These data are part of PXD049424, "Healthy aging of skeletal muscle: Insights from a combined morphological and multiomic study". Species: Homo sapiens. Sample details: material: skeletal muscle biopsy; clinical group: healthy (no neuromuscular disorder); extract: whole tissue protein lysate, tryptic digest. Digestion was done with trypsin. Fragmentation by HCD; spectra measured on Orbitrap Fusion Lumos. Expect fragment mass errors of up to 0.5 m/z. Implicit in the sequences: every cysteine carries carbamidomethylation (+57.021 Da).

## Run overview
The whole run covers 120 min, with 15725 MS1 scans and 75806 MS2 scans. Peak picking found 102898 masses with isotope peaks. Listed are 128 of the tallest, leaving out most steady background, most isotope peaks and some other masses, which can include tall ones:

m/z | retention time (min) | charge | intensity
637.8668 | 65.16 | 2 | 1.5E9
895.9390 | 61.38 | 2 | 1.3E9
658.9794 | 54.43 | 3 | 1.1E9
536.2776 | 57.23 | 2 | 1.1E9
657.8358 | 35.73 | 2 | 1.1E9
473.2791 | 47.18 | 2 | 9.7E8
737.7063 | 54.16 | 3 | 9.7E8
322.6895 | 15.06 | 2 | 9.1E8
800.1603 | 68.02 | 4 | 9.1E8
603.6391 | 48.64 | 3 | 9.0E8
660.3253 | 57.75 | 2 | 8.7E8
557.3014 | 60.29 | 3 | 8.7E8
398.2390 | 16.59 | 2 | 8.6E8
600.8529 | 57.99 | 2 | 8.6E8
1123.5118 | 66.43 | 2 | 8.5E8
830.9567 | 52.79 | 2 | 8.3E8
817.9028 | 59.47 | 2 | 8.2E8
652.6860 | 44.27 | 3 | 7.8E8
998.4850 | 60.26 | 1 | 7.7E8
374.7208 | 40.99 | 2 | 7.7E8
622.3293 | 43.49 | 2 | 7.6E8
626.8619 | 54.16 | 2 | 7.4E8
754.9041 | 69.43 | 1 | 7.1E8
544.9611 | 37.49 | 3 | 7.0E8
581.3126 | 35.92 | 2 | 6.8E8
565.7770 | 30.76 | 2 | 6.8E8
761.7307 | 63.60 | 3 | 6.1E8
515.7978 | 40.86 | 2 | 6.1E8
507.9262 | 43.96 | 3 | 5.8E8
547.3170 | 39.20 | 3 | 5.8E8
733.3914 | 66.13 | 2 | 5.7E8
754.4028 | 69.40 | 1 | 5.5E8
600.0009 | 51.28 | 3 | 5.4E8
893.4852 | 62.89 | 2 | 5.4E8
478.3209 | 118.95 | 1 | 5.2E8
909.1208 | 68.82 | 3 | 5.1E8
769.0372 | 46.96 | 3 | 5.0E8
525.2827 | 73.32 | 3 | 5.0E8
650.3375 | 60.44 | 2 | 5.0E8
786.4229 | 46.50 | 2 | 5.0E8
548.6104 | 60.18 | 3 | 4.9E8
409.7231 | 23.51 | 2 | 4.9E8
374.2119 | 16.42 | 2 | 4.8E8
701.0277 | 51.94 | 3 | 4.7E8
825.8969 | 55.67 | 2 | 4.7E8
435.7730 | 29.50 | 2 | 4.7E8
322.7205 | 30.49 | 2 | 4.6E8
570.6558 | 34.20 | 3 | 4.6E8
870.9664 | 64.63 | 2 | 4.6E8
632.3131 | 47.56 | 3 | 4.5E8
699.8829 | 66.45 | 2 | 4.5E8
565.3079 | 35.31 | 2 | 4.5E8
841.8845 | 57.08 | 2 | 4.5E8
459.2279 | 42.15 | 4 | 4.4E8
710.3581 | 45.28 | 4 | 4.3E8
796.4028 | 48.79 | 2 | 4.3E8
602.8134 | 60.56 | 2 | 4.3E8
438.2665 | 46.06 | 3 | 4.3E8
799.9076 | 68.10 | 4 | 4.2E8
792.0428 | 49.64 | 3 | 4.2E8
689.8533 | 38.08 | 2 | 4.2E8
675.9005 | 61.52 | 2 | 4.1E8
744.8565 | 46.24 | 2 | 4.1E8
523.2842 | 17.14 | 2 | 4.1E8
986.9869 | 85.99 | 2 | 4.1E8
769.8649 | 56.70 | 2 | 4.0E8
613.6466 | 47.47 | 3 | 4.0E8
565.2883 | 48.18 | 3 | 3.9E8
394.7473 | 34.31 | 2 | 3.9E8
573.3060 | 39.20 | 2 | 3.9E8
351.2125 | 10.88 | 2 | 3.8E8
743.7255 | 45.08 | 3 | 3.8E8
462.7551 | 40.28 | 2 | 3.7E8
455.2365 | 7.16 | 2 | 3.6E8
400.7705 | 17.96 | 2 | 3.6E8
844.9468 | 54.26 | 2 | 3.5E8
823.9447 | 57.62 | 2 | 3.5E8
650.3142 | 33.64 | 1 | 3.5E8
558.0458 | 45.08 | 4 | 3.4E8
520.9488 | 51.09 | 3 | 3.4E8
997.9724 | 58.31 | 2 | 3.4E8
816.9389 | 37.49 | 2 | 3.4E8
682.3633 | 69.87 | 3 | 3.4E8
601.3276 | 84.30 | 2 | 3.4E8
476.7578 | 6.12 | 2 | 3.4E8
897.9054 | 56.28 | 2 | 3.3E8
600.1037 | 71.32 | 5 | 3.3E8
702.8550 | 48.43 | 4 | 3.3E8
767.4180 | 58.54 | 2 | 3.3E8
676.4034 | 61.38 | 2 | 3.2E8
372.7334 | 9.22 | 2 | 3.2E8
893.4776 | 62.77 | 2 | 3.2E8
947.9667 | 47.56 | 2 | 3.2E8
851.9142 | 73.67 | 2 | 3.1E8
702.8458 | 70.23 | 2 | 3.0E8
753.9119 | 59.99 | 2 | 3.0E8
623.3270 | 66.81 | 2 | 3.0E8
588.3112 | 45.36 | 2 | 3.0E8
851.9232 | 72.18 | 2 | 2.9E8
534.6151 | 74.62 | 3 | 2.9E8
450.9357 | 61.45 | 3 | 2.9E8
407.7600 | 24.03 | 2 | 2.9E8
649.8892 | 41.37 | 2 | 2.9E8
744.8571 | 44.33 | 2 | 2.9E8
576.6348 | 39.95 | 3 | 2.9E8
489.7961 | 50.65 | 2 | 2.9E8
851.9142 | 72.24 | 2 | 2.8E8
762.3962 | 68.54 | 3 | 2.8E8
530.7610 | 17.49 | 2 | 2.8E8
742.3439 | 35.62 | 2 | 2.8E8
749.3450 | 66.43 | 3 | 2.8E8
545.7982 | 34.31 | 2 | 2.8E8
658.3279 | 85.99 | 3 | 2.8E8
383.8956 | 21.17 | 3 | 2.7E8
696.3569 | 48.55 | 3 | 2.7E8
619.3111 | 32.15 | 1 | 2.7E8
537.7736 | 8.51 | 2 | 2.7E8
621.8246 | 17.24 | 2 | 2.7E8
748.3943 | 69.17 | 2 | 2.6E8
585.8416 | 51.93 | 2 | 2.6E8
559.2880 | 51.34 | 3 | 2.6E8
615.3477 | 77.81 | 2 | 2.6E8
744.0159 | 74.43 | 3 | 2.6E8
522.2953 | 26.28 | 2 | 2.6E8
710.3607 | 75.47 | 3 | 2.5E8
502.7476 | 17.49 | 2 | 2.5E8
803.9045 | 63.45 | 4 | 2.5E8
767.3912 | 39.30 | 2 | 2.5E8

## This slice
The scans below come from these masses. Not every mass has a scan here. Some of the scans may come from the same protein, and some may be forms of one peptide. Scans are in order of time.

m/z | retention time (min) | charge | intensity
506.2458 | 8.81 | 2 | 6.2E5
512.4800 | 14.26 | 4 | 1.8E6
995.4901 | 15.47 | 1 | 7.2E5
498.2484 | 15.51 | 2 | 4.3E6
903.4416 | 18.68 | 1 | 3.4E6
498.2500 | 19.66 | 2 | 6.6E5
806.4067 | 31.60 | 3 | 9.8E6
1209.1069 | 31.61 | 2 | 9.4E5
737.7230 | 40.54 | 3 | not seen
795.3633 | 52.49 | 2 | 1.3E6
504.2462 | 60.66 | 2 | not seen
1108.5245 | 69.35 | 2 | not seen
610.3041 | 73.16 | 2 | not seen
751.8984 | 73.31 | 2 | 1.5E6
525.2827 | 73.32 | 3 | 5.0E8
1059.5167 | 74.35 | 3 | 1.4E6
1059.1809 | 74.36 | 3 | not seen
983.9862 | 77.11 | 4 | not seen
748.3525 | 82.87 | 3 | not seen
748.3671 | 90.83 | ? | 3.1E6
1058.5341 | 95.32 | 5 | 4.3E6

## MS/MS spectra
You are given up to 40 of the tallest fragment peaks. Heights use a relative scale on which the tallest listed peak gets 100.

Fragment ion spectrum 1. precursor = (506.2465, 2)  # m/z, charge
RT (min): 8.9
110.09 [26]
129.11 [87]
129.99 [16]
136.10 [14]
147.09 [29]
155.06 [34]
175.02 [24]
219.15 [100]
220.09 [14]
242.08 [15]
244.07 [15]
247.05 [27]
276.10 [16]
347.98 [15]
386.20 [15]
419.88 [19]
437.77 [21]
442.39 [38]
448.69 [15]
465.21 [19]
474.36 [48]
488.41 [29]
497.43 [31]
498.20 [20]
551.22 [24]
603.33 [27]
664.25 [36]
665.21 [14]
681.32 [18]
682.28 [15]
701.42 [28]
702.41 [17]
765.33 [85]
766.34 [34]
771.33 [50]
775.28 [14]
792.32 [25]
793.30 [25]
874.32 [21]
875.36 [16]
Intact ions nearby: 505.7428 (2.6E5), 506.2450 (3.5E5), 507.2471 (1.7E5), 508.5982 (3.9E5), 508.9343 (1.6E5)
Candidates, best first:
1. M[Oxidation]VTLM[Oxidation]QEK, 0.99
Protein: Myosin-1 (MYH1, P12882) (or a close relative)
What each peak is: 129.11 = y1-H2O | 147.09 = y1 | 219.15 = a2 | 247.05 = b2 | 276.10 = y2 | 347.98 = b3 | 386.20 = y3-H2O | 497.43 = prec-H2O^2+ | 551.22 = y4 | 664.25 = y5 | 665.21 = y5 isotope | 765.33 = y6 | 766.34 = y6 isotope

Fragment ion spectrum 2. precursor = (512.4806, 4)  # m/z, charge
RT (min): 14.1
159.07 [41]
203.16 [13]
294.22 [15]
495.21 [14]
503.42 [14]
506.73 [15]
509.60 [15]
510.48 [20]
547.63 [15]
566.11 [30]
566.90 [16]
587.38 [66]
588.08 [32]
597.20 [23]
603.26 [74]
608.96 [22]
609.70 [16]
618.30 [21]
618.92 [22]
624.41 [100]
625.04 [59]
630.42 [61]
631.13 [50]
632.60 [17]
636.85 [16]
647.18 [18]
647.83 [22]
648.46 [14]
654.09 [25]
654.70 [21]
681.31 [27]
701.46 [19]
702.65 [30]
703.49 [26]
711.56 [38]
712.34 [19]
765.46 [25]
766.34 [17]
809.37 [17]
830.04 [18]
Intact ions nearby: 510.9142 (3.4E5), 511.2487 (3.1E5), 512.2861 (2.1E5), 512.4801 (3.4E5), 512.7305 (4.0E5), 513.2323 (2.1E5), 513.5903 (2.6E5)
Candidates, best first:
1. SAETEKEM[Oxidation]ANMKEEFEK, 0.65
2. SAETEKEMANM[Oxidation]KEEFEK, 0.30
Too few site-determining ions to place the modification firmly.
Protein: Myosin-1 (MYH1, P12882) (or a close relative)
What each peak is, taking the likeliest candidate: 159.07 = b2 | 587.38 = y14^3+ | 618.30 = a6 | 630.42 = y15^3+ | 636.85 = y10^2+ | 654.09 = y16^3+ | 681.31 = y5 | 701.46 = y11^2+ | 765.46 = y12^2+ | 809.37 = y6 | 830.04 = y13^2+

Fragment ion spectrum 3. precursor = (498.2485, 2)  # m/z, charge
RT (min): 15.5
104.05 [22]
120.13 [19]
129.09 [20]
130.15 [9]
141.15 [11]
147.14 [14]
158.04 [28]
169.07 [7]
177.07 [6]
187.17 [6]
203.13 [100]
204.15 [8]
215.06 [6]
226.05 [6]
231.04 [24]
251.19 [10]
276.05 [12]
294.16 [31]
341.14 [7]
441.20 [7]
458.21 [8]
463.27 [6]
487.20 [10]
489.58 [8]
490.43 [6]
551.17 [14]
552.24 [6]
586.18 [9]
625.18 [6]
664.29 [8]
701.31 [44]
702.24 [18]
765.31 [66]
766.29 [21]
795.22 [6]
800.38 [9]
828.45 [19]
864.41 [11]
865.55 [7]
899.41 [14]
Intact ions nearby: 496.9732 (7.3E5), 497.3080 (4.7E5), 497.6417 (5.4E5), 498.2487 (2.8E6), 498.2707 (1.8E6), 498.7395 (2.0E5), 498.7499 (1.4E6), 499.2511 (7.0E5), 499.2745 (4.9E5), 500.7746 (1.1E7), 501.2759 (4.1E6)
Against scan 1, this peptide measures about 16.00 Da lighter. The peaks in common include scan 1's y1, y2, y4, y5 and y6. Shifted by that mass: scan 1's b2 to 231.04.
Candidates, best first:
1. MVTLM[Oxidation]QEK, 0.99
Protein: Myosin-1 (MYH1, P12882) (or a close relative)
What each peak is: 129.09 = y1-H2O | 147.14 = y1 | 203.13 = a2 | 231.04 = b2 | 276.05 = y2 | 551.17 = y4 | 552.24 = y4 isotope | 664.29 = y5 | 765.31 = y6 | 766.29 = y6 isotope | 864.41 = y7 | 865.55 = y7 isotope

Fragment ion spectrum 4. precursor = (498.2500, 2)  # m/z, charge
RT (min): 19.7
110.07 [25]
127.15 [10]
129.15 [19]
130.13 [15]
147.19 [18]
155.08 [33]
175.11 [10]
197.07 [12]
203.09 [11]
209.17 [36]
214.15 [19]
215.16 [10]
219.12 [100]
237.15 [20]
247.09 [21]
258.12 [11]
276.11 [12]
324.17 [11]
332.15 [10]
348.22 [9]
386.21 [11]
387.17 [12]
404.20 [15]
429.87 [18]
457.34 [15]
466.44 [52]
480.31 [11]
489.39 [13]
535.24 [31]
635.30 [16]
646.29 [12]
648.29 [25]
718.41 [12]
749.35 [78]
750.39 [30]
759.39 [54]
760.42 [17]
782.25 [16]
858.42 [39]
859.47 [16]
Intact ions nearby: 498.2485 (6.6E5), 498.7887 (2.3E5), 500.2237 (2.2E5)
Against scan 1, this peptide measures about 15.99 Da lighter. Shared peaks include scan 1's b2, b3, y1 and y2. Shifted by that mass: scan 1's y4 to 535.24, y5 to 648.29, y6 to 749.35.
Candidates, best first:
1. M[Oxidation]VTLMQEK, 0.99
Protein: Myosin-1 (MYH1, P12882) (or a close relative)
What each peak is: 129.15 = y1-H2O | 147.19 = y1 | 219.12 = a2 | 247.09 = b2 | 258.12 = y2-H2O | 276.11 = y2 | 348.22 = b3 | 386.21 = y3-H2O | 387.17 = y3-NH3 | 404.20 = y3 | 489.39 = prec-H2O^2+ | 535.24 = y4 | 648.29 = y5 | 749.35 = y6 | 750.39 = y6 isotope

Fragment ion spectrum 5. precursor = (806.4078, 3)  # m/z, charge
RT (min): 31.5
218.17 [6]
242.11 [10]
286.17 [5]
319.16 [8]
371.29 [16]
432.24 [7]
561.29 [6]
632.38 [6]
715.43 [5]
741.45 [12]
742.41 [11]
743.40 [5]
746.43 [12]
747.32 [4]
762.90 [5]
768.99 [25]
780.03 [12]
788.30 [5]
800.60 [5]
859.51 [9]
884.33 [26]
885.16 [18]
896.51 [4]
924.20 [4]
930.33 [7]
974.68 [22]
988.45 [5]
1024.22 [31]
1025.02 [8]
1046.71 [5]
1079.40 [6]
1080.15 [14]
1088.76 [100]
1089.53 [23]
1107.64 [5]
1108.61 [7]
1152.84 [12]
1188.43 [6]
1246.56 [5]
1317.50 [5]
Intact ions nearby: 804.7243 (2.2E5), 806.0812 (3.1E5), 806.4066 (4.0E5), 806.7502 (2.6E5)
Candidates, best first:
1. IKEVTERAEDEEEINAELTAK, 0.99
Protein: Myosin-1 (MYH1, P12882) (or a close relative)
What each peak is: 218.17 = y2 | 242.11 = b2 | 286.17 = b5^2+ | 319.16 = y3 | 371.29 = b3 | 432.24 = y4 | 561.29 = y5 | 632.38 = y6 | 715.43 = b12^2+ | 746.43 = y7 | 747.32 = y7 isotope | 768.99 = y20^3+ | 780.03 = b13^2+ | 800.60 = prec-H2O^3+ | 859.51 = y8 | 884.33 = b15-H2O^2+ | 924.20 = y16^2+ | 974.68 = y17^2+ | 988.45 = y9 | 1024.22 = y18^2+ | 1088.76 = y19^2+ | 1152.84 = y20^2+ | 1246.56 = y11

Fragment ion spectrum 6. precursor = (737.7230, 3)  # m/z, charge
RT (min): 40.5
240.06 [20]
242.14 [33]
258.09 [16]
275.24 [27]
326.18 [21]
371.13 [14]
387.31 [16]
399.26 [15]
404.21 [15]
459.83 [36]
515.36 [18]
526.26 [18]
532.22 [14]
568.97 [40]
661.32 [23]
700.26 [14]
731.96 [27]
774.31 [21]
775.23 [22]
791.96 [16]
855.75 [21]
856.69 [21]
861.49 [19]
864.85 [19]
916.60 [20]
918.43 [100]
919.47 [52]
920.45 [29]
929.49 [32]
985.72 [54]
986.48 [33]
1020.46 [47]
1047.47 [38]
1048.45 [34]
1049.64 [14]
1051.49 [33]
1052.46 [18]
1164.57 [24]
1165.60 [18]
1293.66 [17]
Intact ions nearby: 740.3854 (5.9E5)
Candidates, best first:
1. IKLEQQVD[Dehydrated]DLEGSLEQEKK, 0.40
2. IKLEQQVDD[Dehydrated]LEGSLEQEKK, 0.40
3. IKLE[Dehydrated]QQVDDLEGSLEQEKK, 0.05
Too few site-determining ions to place the modification firmly.
Protein: Myosin-1 (MYH1, P12882) (or a close relative)
What each peak is, taking the likeliest candidate: 242.14 = b2 | 258.09 = y2-NH3 | 275.24 = y2 | 371.13 = b6^2+ | 404.21 = y3 | 459.83 = y8^2+ | 515.36 = y9-H2O^2+ or y4-NH3 | 526.26 = b9^2+ | 532.22 = y4 | 661.32 = y5 | 700.26 = y18^3+ | 731.96 = prec-H2O^3+ | 774.31 = y6 | 861.49 = y7 | 864.85 = y15^2+ | 918.43 = y8 | 919.47 = y8 isotope | 985.72 = y17^2+ | 1047.47 = y9 | 1051.49 = b9 | 1052.46 = b9 isotope | 1164.57 = b10 | 1165.60 = b10 isotope | 1293.66 = b11

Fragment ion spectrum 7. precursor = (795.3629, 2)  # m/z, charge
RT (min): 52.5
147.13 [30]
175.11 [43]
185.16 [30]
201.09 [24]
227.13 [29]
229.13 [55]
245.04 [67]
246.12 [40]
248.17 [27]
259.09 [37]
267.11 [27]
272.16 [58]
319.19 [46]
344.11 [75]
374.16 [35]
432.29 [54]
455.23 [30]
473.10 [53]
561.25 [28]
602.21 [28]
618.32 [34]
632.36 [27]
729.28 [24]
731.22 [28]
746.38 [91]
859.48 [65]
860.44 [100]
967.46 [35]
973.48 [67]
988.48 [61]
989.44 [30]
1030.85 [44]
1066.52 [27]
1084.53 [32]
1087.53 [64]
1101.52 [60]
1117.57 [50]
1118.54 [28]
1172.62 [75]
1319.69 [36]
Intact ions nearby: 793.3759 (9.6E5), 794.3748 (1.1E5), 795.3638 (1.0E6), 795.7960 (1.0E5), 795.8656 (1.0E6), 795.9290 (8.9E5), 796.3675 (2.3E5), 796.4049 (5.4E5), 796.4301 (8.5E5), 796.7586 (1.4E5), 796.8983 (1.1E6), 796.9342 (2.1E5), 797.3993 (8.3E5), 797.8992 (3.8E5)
Against scan 5, the neutral mass is about 827.49 Da lighter. Recurring here: that scan's y3, y4, y5, y6, y7, y8 and y9.
Candidates, best first:
1. [Formyl]-AEDEEEINAELTAK, 0.85
Protein: Myosin-1 (MYH1, P12882) (or a close relative)
What each peak is: 147.13 = y1 | 201.09 = a2 | 229.13 = b2 | 319.19 = y3 | 344.11 = b3 | 374.16 = y7^2+ | 432.29 = y4 | 455.23 = b4-H2O | 473.10 = b4 | 561.25 = y5 | 602.21 = b5 | 632.36 = y6 | 729.28 = y7-NH3 | 731.22 = b6 | 746.38 = y7 | 859.48 = y8 | 988.48 = y9 | 989.44 = y9 isotope | 1117.57 = y10 | 1118.54 = y10 isotope

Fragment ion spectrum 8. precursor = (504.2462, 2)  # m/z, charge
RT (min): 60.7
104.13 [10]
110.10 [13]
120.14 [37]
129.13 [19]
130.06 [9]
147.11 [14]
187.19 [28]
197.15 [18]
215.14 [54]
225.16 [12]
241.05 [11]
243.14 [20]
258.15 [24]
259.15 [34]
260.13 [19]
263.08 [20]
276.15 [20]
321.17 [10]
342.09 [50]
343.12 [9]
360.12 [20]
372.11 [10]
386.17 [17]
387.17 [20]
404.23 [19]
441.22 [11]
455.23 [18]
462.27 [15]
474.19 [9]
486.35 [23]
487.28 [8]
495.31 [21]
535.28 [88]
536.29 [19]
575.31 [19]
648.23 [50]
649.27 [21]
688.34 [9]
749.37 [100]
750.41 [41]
Against scan 4, the neutral mass is about 11.99 Da heavier. Recurring here: scan 4's y1, y2, y3, y4, y5 and y6. Shifted by that mass: that scan's b2 to 259.15, b3 to 360.12.
Candidates, best first:
1. [Formyl]-MVTLMQEK, 0.85
Protein: Myosin-1 (MYH1, P12882) (or a close relative)
What each peak is: 104.13 = imm. M | 129.13 = y1-H2O | 147.11 = y1 | 241.05 = b2-H2O | 258.15 = y2-H2O | 259.15 = b2 | 276.15 = y2 | 342.09 = b3-H2O | 360.12 = b3 | 386.17 = y3-H2O | 387.17 = y3-NH3 | 404.23 = y3 | 455.23 = b4-H2O | 495.31 = prec-H2O^2+ | 535.28 = y4 | 536.29 = y4 isotope | 648.23 = y5 | 649.27 = y5 isotope | 749.37 = y6 | 750.41 = y6 isotope

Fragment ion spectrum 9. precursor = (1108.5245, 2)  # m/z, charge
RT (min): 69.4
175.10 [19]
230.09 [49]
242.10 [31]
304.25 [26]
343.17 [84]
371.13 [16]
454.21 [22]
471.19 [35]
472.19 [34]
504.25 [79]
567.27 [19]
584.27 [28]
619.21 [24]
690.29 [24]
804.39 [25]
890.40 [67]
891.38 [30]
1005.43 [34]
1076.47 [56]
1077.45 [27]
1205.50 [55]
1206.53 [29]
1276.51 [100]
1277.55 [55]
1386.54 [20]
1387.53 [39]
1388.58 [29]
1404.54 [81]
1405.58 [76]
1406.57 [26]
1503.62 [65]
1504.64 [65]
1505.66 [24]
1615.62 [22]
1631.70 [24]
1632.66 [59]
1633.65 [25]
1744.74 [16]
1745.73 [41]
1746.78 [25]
Candidates, best first:
1. NDLQLQVQ[Deamidated]AEADSLADAEER, 0.35
2. NDLQLQVQAEADSLADAEER picked at isotope +1, 0.35
3. NDLQLQ[Deamidated]VQAEADSLADAEER, 0.25
Protein: Myosin-1 (MYH1, P12882)
What each peak is, taking the likeliest candidate: 175.10 = y1 | 230.09 = b2 | 304.25 = y2 | 343.17 = b3 | 454.21 = b4-NH3 | 471.19 = b4 | 504.25 = y4 | 567.27 = b5-NH3 | 584.27 = b5 | 619.21 = y5 | 690.29 = y6 | 890.40 = y8 | 891.38 = y8 isotope | 1005.43 = y9 | 1076.47 = y10 | 1077.45 = y10 isotope | 1205.50 = y11 | 1206.53 = y11 isotope | 1276.51 = y12 | 1277.55 = y12 isotope | 1405.58 = y13 | 1406.57 = y13 isotope | 1504.64 = y14 | 1505.66 = y14 isotope | 1615.62 = y15-NH3 | 1632.66 = y15 | 1633.65 = y15 isotope | 1745.73 = y16 | 1746.78 = y16 isotope

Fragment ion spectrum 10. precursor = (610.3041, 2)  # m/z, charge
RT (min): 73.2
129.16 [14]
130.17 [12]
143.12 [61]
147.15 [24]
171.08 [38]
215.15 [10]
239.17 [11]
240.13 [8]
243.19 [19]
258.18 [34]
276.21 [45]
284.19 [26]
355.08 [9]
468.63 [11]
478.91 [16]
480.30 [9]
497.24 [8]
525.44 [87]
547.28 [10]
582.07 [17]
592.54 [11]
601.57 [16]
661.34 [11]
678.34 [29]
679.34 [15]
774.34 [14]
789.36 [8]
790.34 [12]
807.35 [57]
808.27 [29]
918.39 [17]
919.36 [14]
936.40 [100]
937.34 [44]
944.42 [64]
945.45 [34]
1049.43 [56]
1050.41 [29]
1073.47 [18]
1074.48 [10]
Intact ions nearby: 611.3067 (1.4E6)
Candidates, best first:
1. GLLEEMRDEK, 0.99
Protein: Myosin-1 (MYH1, P12882) (or a close relative)
What each peak is: 129.16 = y1-H2O | 143.12 = a2 | 147.15 = y1 | 171.08 = b2 | 258.18 = y2-H2O | 276.21 = y2 | 284.19 = b3 | 468.63 = y7^2+ | 525.44 = y8^2+ | 547.28 = y4 | 582.07 = y9^2+ | 601.57 = prec-H2O^2+ | 661.34 = y5-NH3 | 678.34 = y5 | 679.34 = y5 isotope | 789.36 = y6-H2O | 790.34 = y6-NH3 | 807.35 = y6 | 808.27 = y6 isotope | 918.39 = y7-H2O | 936.40 = y7 | 937.34 = y7 isotope | 944.42 = b8 | 945.45 = b8 isotope | 1049.43 = y8 | 1050.41 = y8 isotope | 1073.47 = b9 | 1074.48 = b9 isotope

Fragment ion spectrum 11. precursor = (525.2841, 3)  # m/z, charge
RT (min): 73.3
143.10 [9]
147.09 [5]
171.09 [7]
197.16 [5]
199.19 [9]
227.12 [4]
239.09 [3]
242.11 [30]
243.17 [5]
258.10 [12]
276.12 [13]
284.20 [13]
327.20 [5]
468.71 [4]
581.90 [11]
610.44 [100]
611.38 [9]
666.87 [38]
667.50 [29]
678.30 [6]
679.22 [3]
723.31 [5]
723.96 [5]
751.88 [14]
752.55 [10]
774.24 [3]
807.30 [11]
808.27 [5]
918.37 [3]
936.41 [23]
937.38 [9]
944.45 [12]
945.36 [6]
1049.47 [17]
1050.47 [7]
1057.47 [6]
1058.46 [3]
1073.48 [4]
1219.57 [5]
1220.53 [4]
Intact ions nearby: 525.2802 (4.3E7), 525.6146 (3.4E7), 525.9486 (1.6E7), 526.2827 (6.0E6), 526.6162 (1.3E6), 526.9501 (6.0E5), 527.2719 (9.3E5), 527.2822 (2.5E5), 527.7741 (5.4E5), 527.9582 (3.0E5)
Relative to scan 10, the neutral mass is about 354.24 Da heavier. The peaks in common include scan 10's y1, y2, y5, y6, y7, y7^2+, y8 and y9^2+.
Candidates, best first:
1. AGLLGLLEEMRDEK, 0.90
Protein: Myosin-1 (MYH1, P12882) (or a close relative)
What each peak is: 147.09 = y1 | 242.11 = b3 | 258.10 = y2-H2O | 276.12 = y2 | 327.20 = a4 | 468.71 = y7^2+ | 581.90 = y9^2+ | 610.44 = y10^2+ | 666.87 = y11^2+ | 678.30 = y5 | 679.22 = y5 isotope | 723.31 = y12^2+ | 751.88 = y13^2+ | 807.30 = y6 | 808.27 = y6 isotope | 918.37 = y7-H2O | 936.41 = y7 | 937.38 = y7 isotope | 1049.47 = y8 | 1050.47 = y8 isotope | 1219.57 = y10 | 1220.53 = y10 isotope

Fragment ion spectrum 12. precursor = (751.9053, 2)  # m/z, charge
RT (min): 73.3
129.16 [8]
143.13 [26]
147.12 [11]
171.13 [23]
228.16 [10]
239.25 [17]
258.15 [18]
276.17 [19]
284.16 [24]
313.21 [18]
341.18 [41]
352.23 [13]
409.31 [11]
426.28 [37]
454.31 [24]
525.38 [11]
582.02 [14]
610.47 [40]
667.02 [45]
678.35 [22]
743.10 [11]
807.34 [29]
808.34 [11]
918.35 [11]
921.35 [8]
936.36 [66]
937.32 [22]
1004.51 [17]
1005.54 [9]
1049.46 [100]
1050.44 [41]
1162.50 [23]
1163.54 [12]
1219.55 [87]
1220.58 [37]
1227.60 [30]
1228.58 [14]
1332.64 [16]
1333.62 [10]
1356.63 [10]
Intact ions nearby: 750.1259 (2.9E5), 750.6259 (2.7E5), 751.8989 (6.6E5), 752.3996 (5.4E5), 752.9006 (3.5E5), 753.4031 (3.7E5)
Compared with scan 11, this peptide measures about 71.03 Da lighter. The two peak together, so the shorter may have broken off the longer in the ion source. The peaks in common include that scan's y2, y6, y7, y8, y9^2+, y10, y10^2+ and y11^2+. Moved by the same mass: scan 11's b3 to 171.13 (b2 here).
Candidates, best first:
1. GLLGLLEEMRDEK, 0.90
Protein: Myosin-1 (MYH1, P12882) (or a close relative)
What each peak is: 129.16 = y1-H2O | 143.13 = a2 | 147.12 = y1 | 171.13 = b2 | 258.15 = y2-H2O | 276.17 = y2 | 284.16 = b3 | 313.21 = a4 | 341.18 = b4 | 426.28 = a5 | 454.31 = b5 | 525.38 = y8^2+ | 582.02 = y9^2+ | 610.47 = y10^2+ | 667.02 = y11^2+ | 678.35 = y5 or b7-H2O | 743.10 = prec-H2O^2+ | 807.34 = y6 | 808.34 = y6 isotope | 918.35 = y7-H2O | 936.36 = y7 | 937.32 = y7 isotope | 1049.46 = y8 | 1050.44 = y8 isotope | 1162.50 = y9 | 1163.54 = y9 isotope | 1219.55 = y10 | 1220.58 = y10 isotope | 1227.60 = b11 | 1228.58 = b11 isotope | 1332.64 = y11 | 1333.62 = y11 isotope | 1356.63 = b12

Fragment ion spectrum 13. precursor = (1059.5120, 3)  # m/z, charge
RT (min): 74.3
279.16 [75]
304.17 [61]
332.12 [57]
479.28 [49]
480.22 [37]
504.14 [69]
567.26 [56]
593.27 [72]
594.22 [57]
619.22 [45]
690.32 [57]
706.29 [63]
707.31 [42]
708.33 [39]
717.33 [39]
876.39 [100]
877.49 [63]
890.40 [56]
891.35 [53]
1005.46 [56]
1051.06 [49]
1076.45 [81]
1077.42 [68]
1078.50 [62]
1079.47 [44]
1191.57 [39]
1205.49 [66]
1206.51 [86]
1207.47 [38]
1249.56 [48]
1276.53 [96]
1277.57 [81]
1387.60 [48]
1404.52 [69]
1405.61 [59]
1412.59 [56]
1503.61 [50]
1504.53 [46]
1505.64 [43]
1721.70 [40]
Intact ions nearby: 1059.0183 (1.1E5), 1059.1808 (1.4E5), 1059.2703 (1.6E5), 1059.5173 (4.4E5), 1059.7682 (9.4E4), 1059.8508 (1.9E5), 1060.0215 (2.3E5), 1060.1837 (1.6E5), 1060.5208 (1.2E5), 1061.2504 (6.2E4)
Candidates, best first:
1. MVTLMQEKN[Deamidated]DLQLQVQAEADSLADAEER, 0.40
2. MVTLMQ[Deamidated]EKNDLQLQVQAEADSLADAEER, 0.30
3. MVTLMQEKNDLQLQVQAEADSLADAEER picked at isotope +1, 0.15
Protein: Myosin-1 (MYH1, P12882)
What each peak is, taking the likeliest candidate: 304.17 = y2 | 332.12 = b3 | 504.14 = y4 | 619.22 = y5 | 690.32 = y6 | 717.33 = b12^2+ | 890.40 = y8 | 1005.46 = y9 | 1051.06 = y19^2+ or b18^2+ | 1076.45 = y10 or b9 | 1191.57 = b10 | 1205.49 = y11 | 1276.53 = y12 | 1277.57 = y12 isotope | 1404.52 = y13 | 1405.61 = y13 isotope | 1503.61 = y14 | 1504.53 = y14 isotope

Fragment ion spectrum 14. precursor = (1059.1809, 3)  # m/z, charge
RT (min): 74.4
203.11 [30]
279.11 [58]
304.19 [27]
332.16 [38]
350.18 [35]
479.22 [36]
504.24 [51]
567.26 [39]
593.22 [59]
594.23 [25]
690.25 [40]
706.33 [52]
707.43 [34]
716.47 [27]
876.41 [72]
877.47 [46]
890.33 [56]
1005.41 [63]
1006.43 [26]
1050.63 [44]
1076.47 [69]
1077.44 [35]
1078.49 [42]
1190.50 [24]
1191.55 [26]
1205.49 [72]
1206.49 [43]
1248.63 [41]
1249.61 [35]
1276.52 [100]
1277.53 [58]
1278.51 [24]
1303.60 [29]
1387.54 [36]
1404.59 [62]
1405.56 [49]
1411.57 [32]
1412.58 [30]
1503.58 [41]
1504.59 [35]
Candidates, best first:
1. MVTLMQEKNDLQLQVQAEADSLADAEER, 0.99
Protein: Myosin-1 (MYH1, P12882)
What each peak is: 203.11 = a2 | 304.19 = y2 | 332.16 = b3 | 504.24 = y4 | 690.25 = y6 | 716.47 = b12^2+ | 890.33 = y8 | 1005.41 = y9 | 1006.43 = y9 isotope | 1050.63 = b18^2+ | 1076.47 = y10 | 1077.44 = y10 isotope | 1190.50 = b10 | 1205.49 = y11 | 1206.49 = y11 isotope | 1276.52 = y12 | 1277.53 = y12 isotope | 1303.60 = b11 | 1404.59 = y13 | 1405.56 = y13 isotope | 1503.58 = y14 | 1504.59 = y14 isotope

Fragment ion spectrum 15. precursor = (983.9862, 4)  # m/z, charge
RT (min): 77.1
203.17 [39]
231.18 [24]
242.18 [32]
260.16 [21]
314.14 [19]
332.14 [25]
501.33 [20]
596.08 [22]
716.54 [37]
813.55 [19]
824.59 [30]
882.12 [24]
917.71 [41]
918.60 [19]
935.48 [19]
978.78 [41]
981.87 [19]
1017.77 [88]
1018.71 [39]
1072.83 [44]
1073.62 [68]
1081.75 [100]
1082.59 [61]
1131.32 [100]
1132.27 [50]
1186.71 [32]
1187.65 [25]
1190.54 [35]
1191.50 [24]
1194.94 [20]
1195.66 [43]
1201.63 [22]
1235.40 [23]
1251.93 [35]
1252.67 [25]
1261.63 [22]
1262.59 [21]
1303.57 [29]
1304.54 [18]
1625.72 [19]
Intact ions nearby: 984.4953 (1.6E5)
Against scan 14, this peptide measures about 757.39 Da heavier. Shared peaks include scan 14's b3, b11 and b12^2+. Moved by the same mass: scan 14's y4 to 1261.63 (y10 here).
Candidates, best first:
1. MVTLMQEKNDLQLQVQAEADSLADAEERCDQLIK, 0.99
Protein: Myosin-1 (MYH1, P12882)
What each peak is: 203.17 = a2 | 231.18 = b2 | 242.18 = y2-H2O | 260.16 = y2 | 314.14 = b3-H2O | 332.14 = b3 | 501.33 = y4 | 596.08 = b10^2+ or y9^2+ | 716.54 = b12^2+ | 824.59 = y14^2+ | 882.12 = y15^2+ | 917.71 = y16^2+ | 981.87 = y17^2+ | 1017.77 = y18^2+ | 1081.75 = y19^2+ | 1131.32 = y20^2+ | 1190.54 = y9 or b10 | 1194.94 = y21^2+ | 1201.63 = y31^3+ | 1235.40 = y32^3+ or b22-NH3^2+ | 1251.93 = y22^2+ | 1261.63 = y10 | 1262.59 = y10 isotope | 1303.57 = b11 | 1304.54 = b11 isotope

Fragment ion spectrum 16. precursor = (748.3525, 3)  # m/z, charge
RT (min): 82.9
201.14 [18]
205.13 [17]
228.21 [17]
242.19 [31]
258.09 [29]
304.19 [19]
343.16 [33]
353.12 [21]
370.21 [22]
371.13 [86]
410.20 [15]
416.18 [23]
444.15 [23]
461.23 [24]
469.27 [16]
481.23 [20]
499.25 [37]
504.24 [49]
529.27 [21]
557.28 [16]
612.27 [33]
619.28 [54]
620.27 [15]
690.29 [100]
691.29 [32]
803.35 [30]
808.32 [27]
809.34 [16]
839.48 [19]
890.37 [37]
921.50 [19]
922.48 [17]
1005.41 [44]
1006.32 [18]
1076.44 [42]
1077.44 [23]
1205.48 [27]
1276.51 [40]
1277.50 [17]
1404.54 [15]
Against scan 14, this peptide measures about 932.49 Da lighter. Recurring here: that scan's y4, y6, y8, y9, y10, y11, y12 and y13. Shifted by that mass: scan 14's b10 to 258.09 (b2 here), b11 to 371.13 (b3 here).
Candidates, best first:
1. [Formyl]-NDLQLQVQAEADSLADAEER, 0.80
Protein: Myosin-1 (MYH1, P12882), if the peptide is right
What each peak is: 258.09 = b2 | 304.19 = y2 | 343.16 = a3 | 353.12 = b3-H2O | 371.13 = b3 | 416.18 = y3-NH3 | 481.23 = b4-H2O | 499.25 = b4 | 504.24 = y4 | 612.27 = b5 | 619.28 = y5 | 620.27 = y5 isotope | 690.29 = y6 | 691.29 = y6 isotope | 803.35 = y7 | 839.48 = b7 | 890.37 = y8 | 1005.41 = y9 | 1006.32 = y9 isotope | 1076.44 = y10 | 1077.44 = y10 isotope | 1205.48 = y11 | 1276.51 = y12 | 1277.50 = y12 isotope | 1404.54 = y13

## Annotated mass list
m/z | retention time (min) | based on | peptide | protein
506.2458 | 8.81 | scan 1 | M[Oxidation]VTLM[Oxidation]QEK | MYH1 (or a close relative)
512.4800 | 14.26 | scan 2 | SAETEKEM[Oxidation]ANMKEEFEK (site uncertain) | MYH1 (or a close relative)
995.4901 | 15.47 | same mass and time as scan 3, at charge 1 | MVTLM[Oxidation]QEK | MYH1 (or a close relative)
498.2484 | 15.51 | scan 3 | MVTLM[Oxidation]QEK | MYH1 (or a close relative)
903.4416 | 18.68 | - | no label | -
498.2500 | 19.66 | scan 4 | M[Oxidation]VTLMQEK | MYH1 (or a close relative)
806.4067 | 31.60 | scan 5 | IKEVTERAEDEEEINAELTAK | MYH1 (or a close relative)
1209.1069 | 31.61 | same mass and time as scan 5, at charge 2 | IKEVTERAEDEEEINAELTAK | MYH1 (or a close relative)
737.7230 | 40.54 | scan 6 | IKLEQQVD[Dehydrated]DLEGSLEQEKK (site uncertain) | MYH1 (or a close relative)
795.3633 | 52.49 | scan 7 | [Formyl]-AEDEEEINAELTAK | MYH1 (or a close relative)
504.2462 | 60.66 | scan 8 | [Formyl]-MVTLMQEK | MYH1 (or a close relative)
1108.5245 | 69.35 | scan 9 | NDLQLQVQ[Deamidated]AEADSLADAEER (modification uncertain) | MYH1
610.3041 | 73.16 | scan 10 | GLLEEMRDEK | MYH1 (or a close relative)
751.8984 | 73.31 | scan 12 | GLLGLLEEMRDEK | MYH1 (or a close relative)
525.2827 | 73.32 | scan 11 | AGLLGLLEEMRDEK | MYH1 (or a close relative)
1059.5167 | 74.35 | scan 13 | MVTLMQEKN[Deamidated]DLQLQVQAEADSLADAEER (modification uncertain) | MYH1
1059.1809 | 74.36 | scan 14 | MVTLMQEKNDLQLQVQAEADSLADAEER | MYH1
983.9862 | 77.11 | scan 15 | MVTLMQEKNDLQLQVQAEADSLADAEERCDQLIK | MYH1
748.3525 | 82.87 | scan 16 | [Formyl]-NDLQLQVQAEADSLADAEER (uncertain) | MYH1, if the peptide is right
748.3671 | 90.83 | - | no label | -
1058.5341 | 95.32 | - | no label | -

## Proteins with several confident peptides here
- Scans 1, 2, 3, 4, 5, 6, 7, 8, 9, 10, 11, 12, 13, 14 and 15: 11 peptides of Myosin-1 (MYH1, P12882). These scans cover residues 771-784, 846-862, 881-914, 923-943 and 1029-1047 of its 1939 residues. 8 of the peptides could also come from a close relative. Scan 16 may belong here too.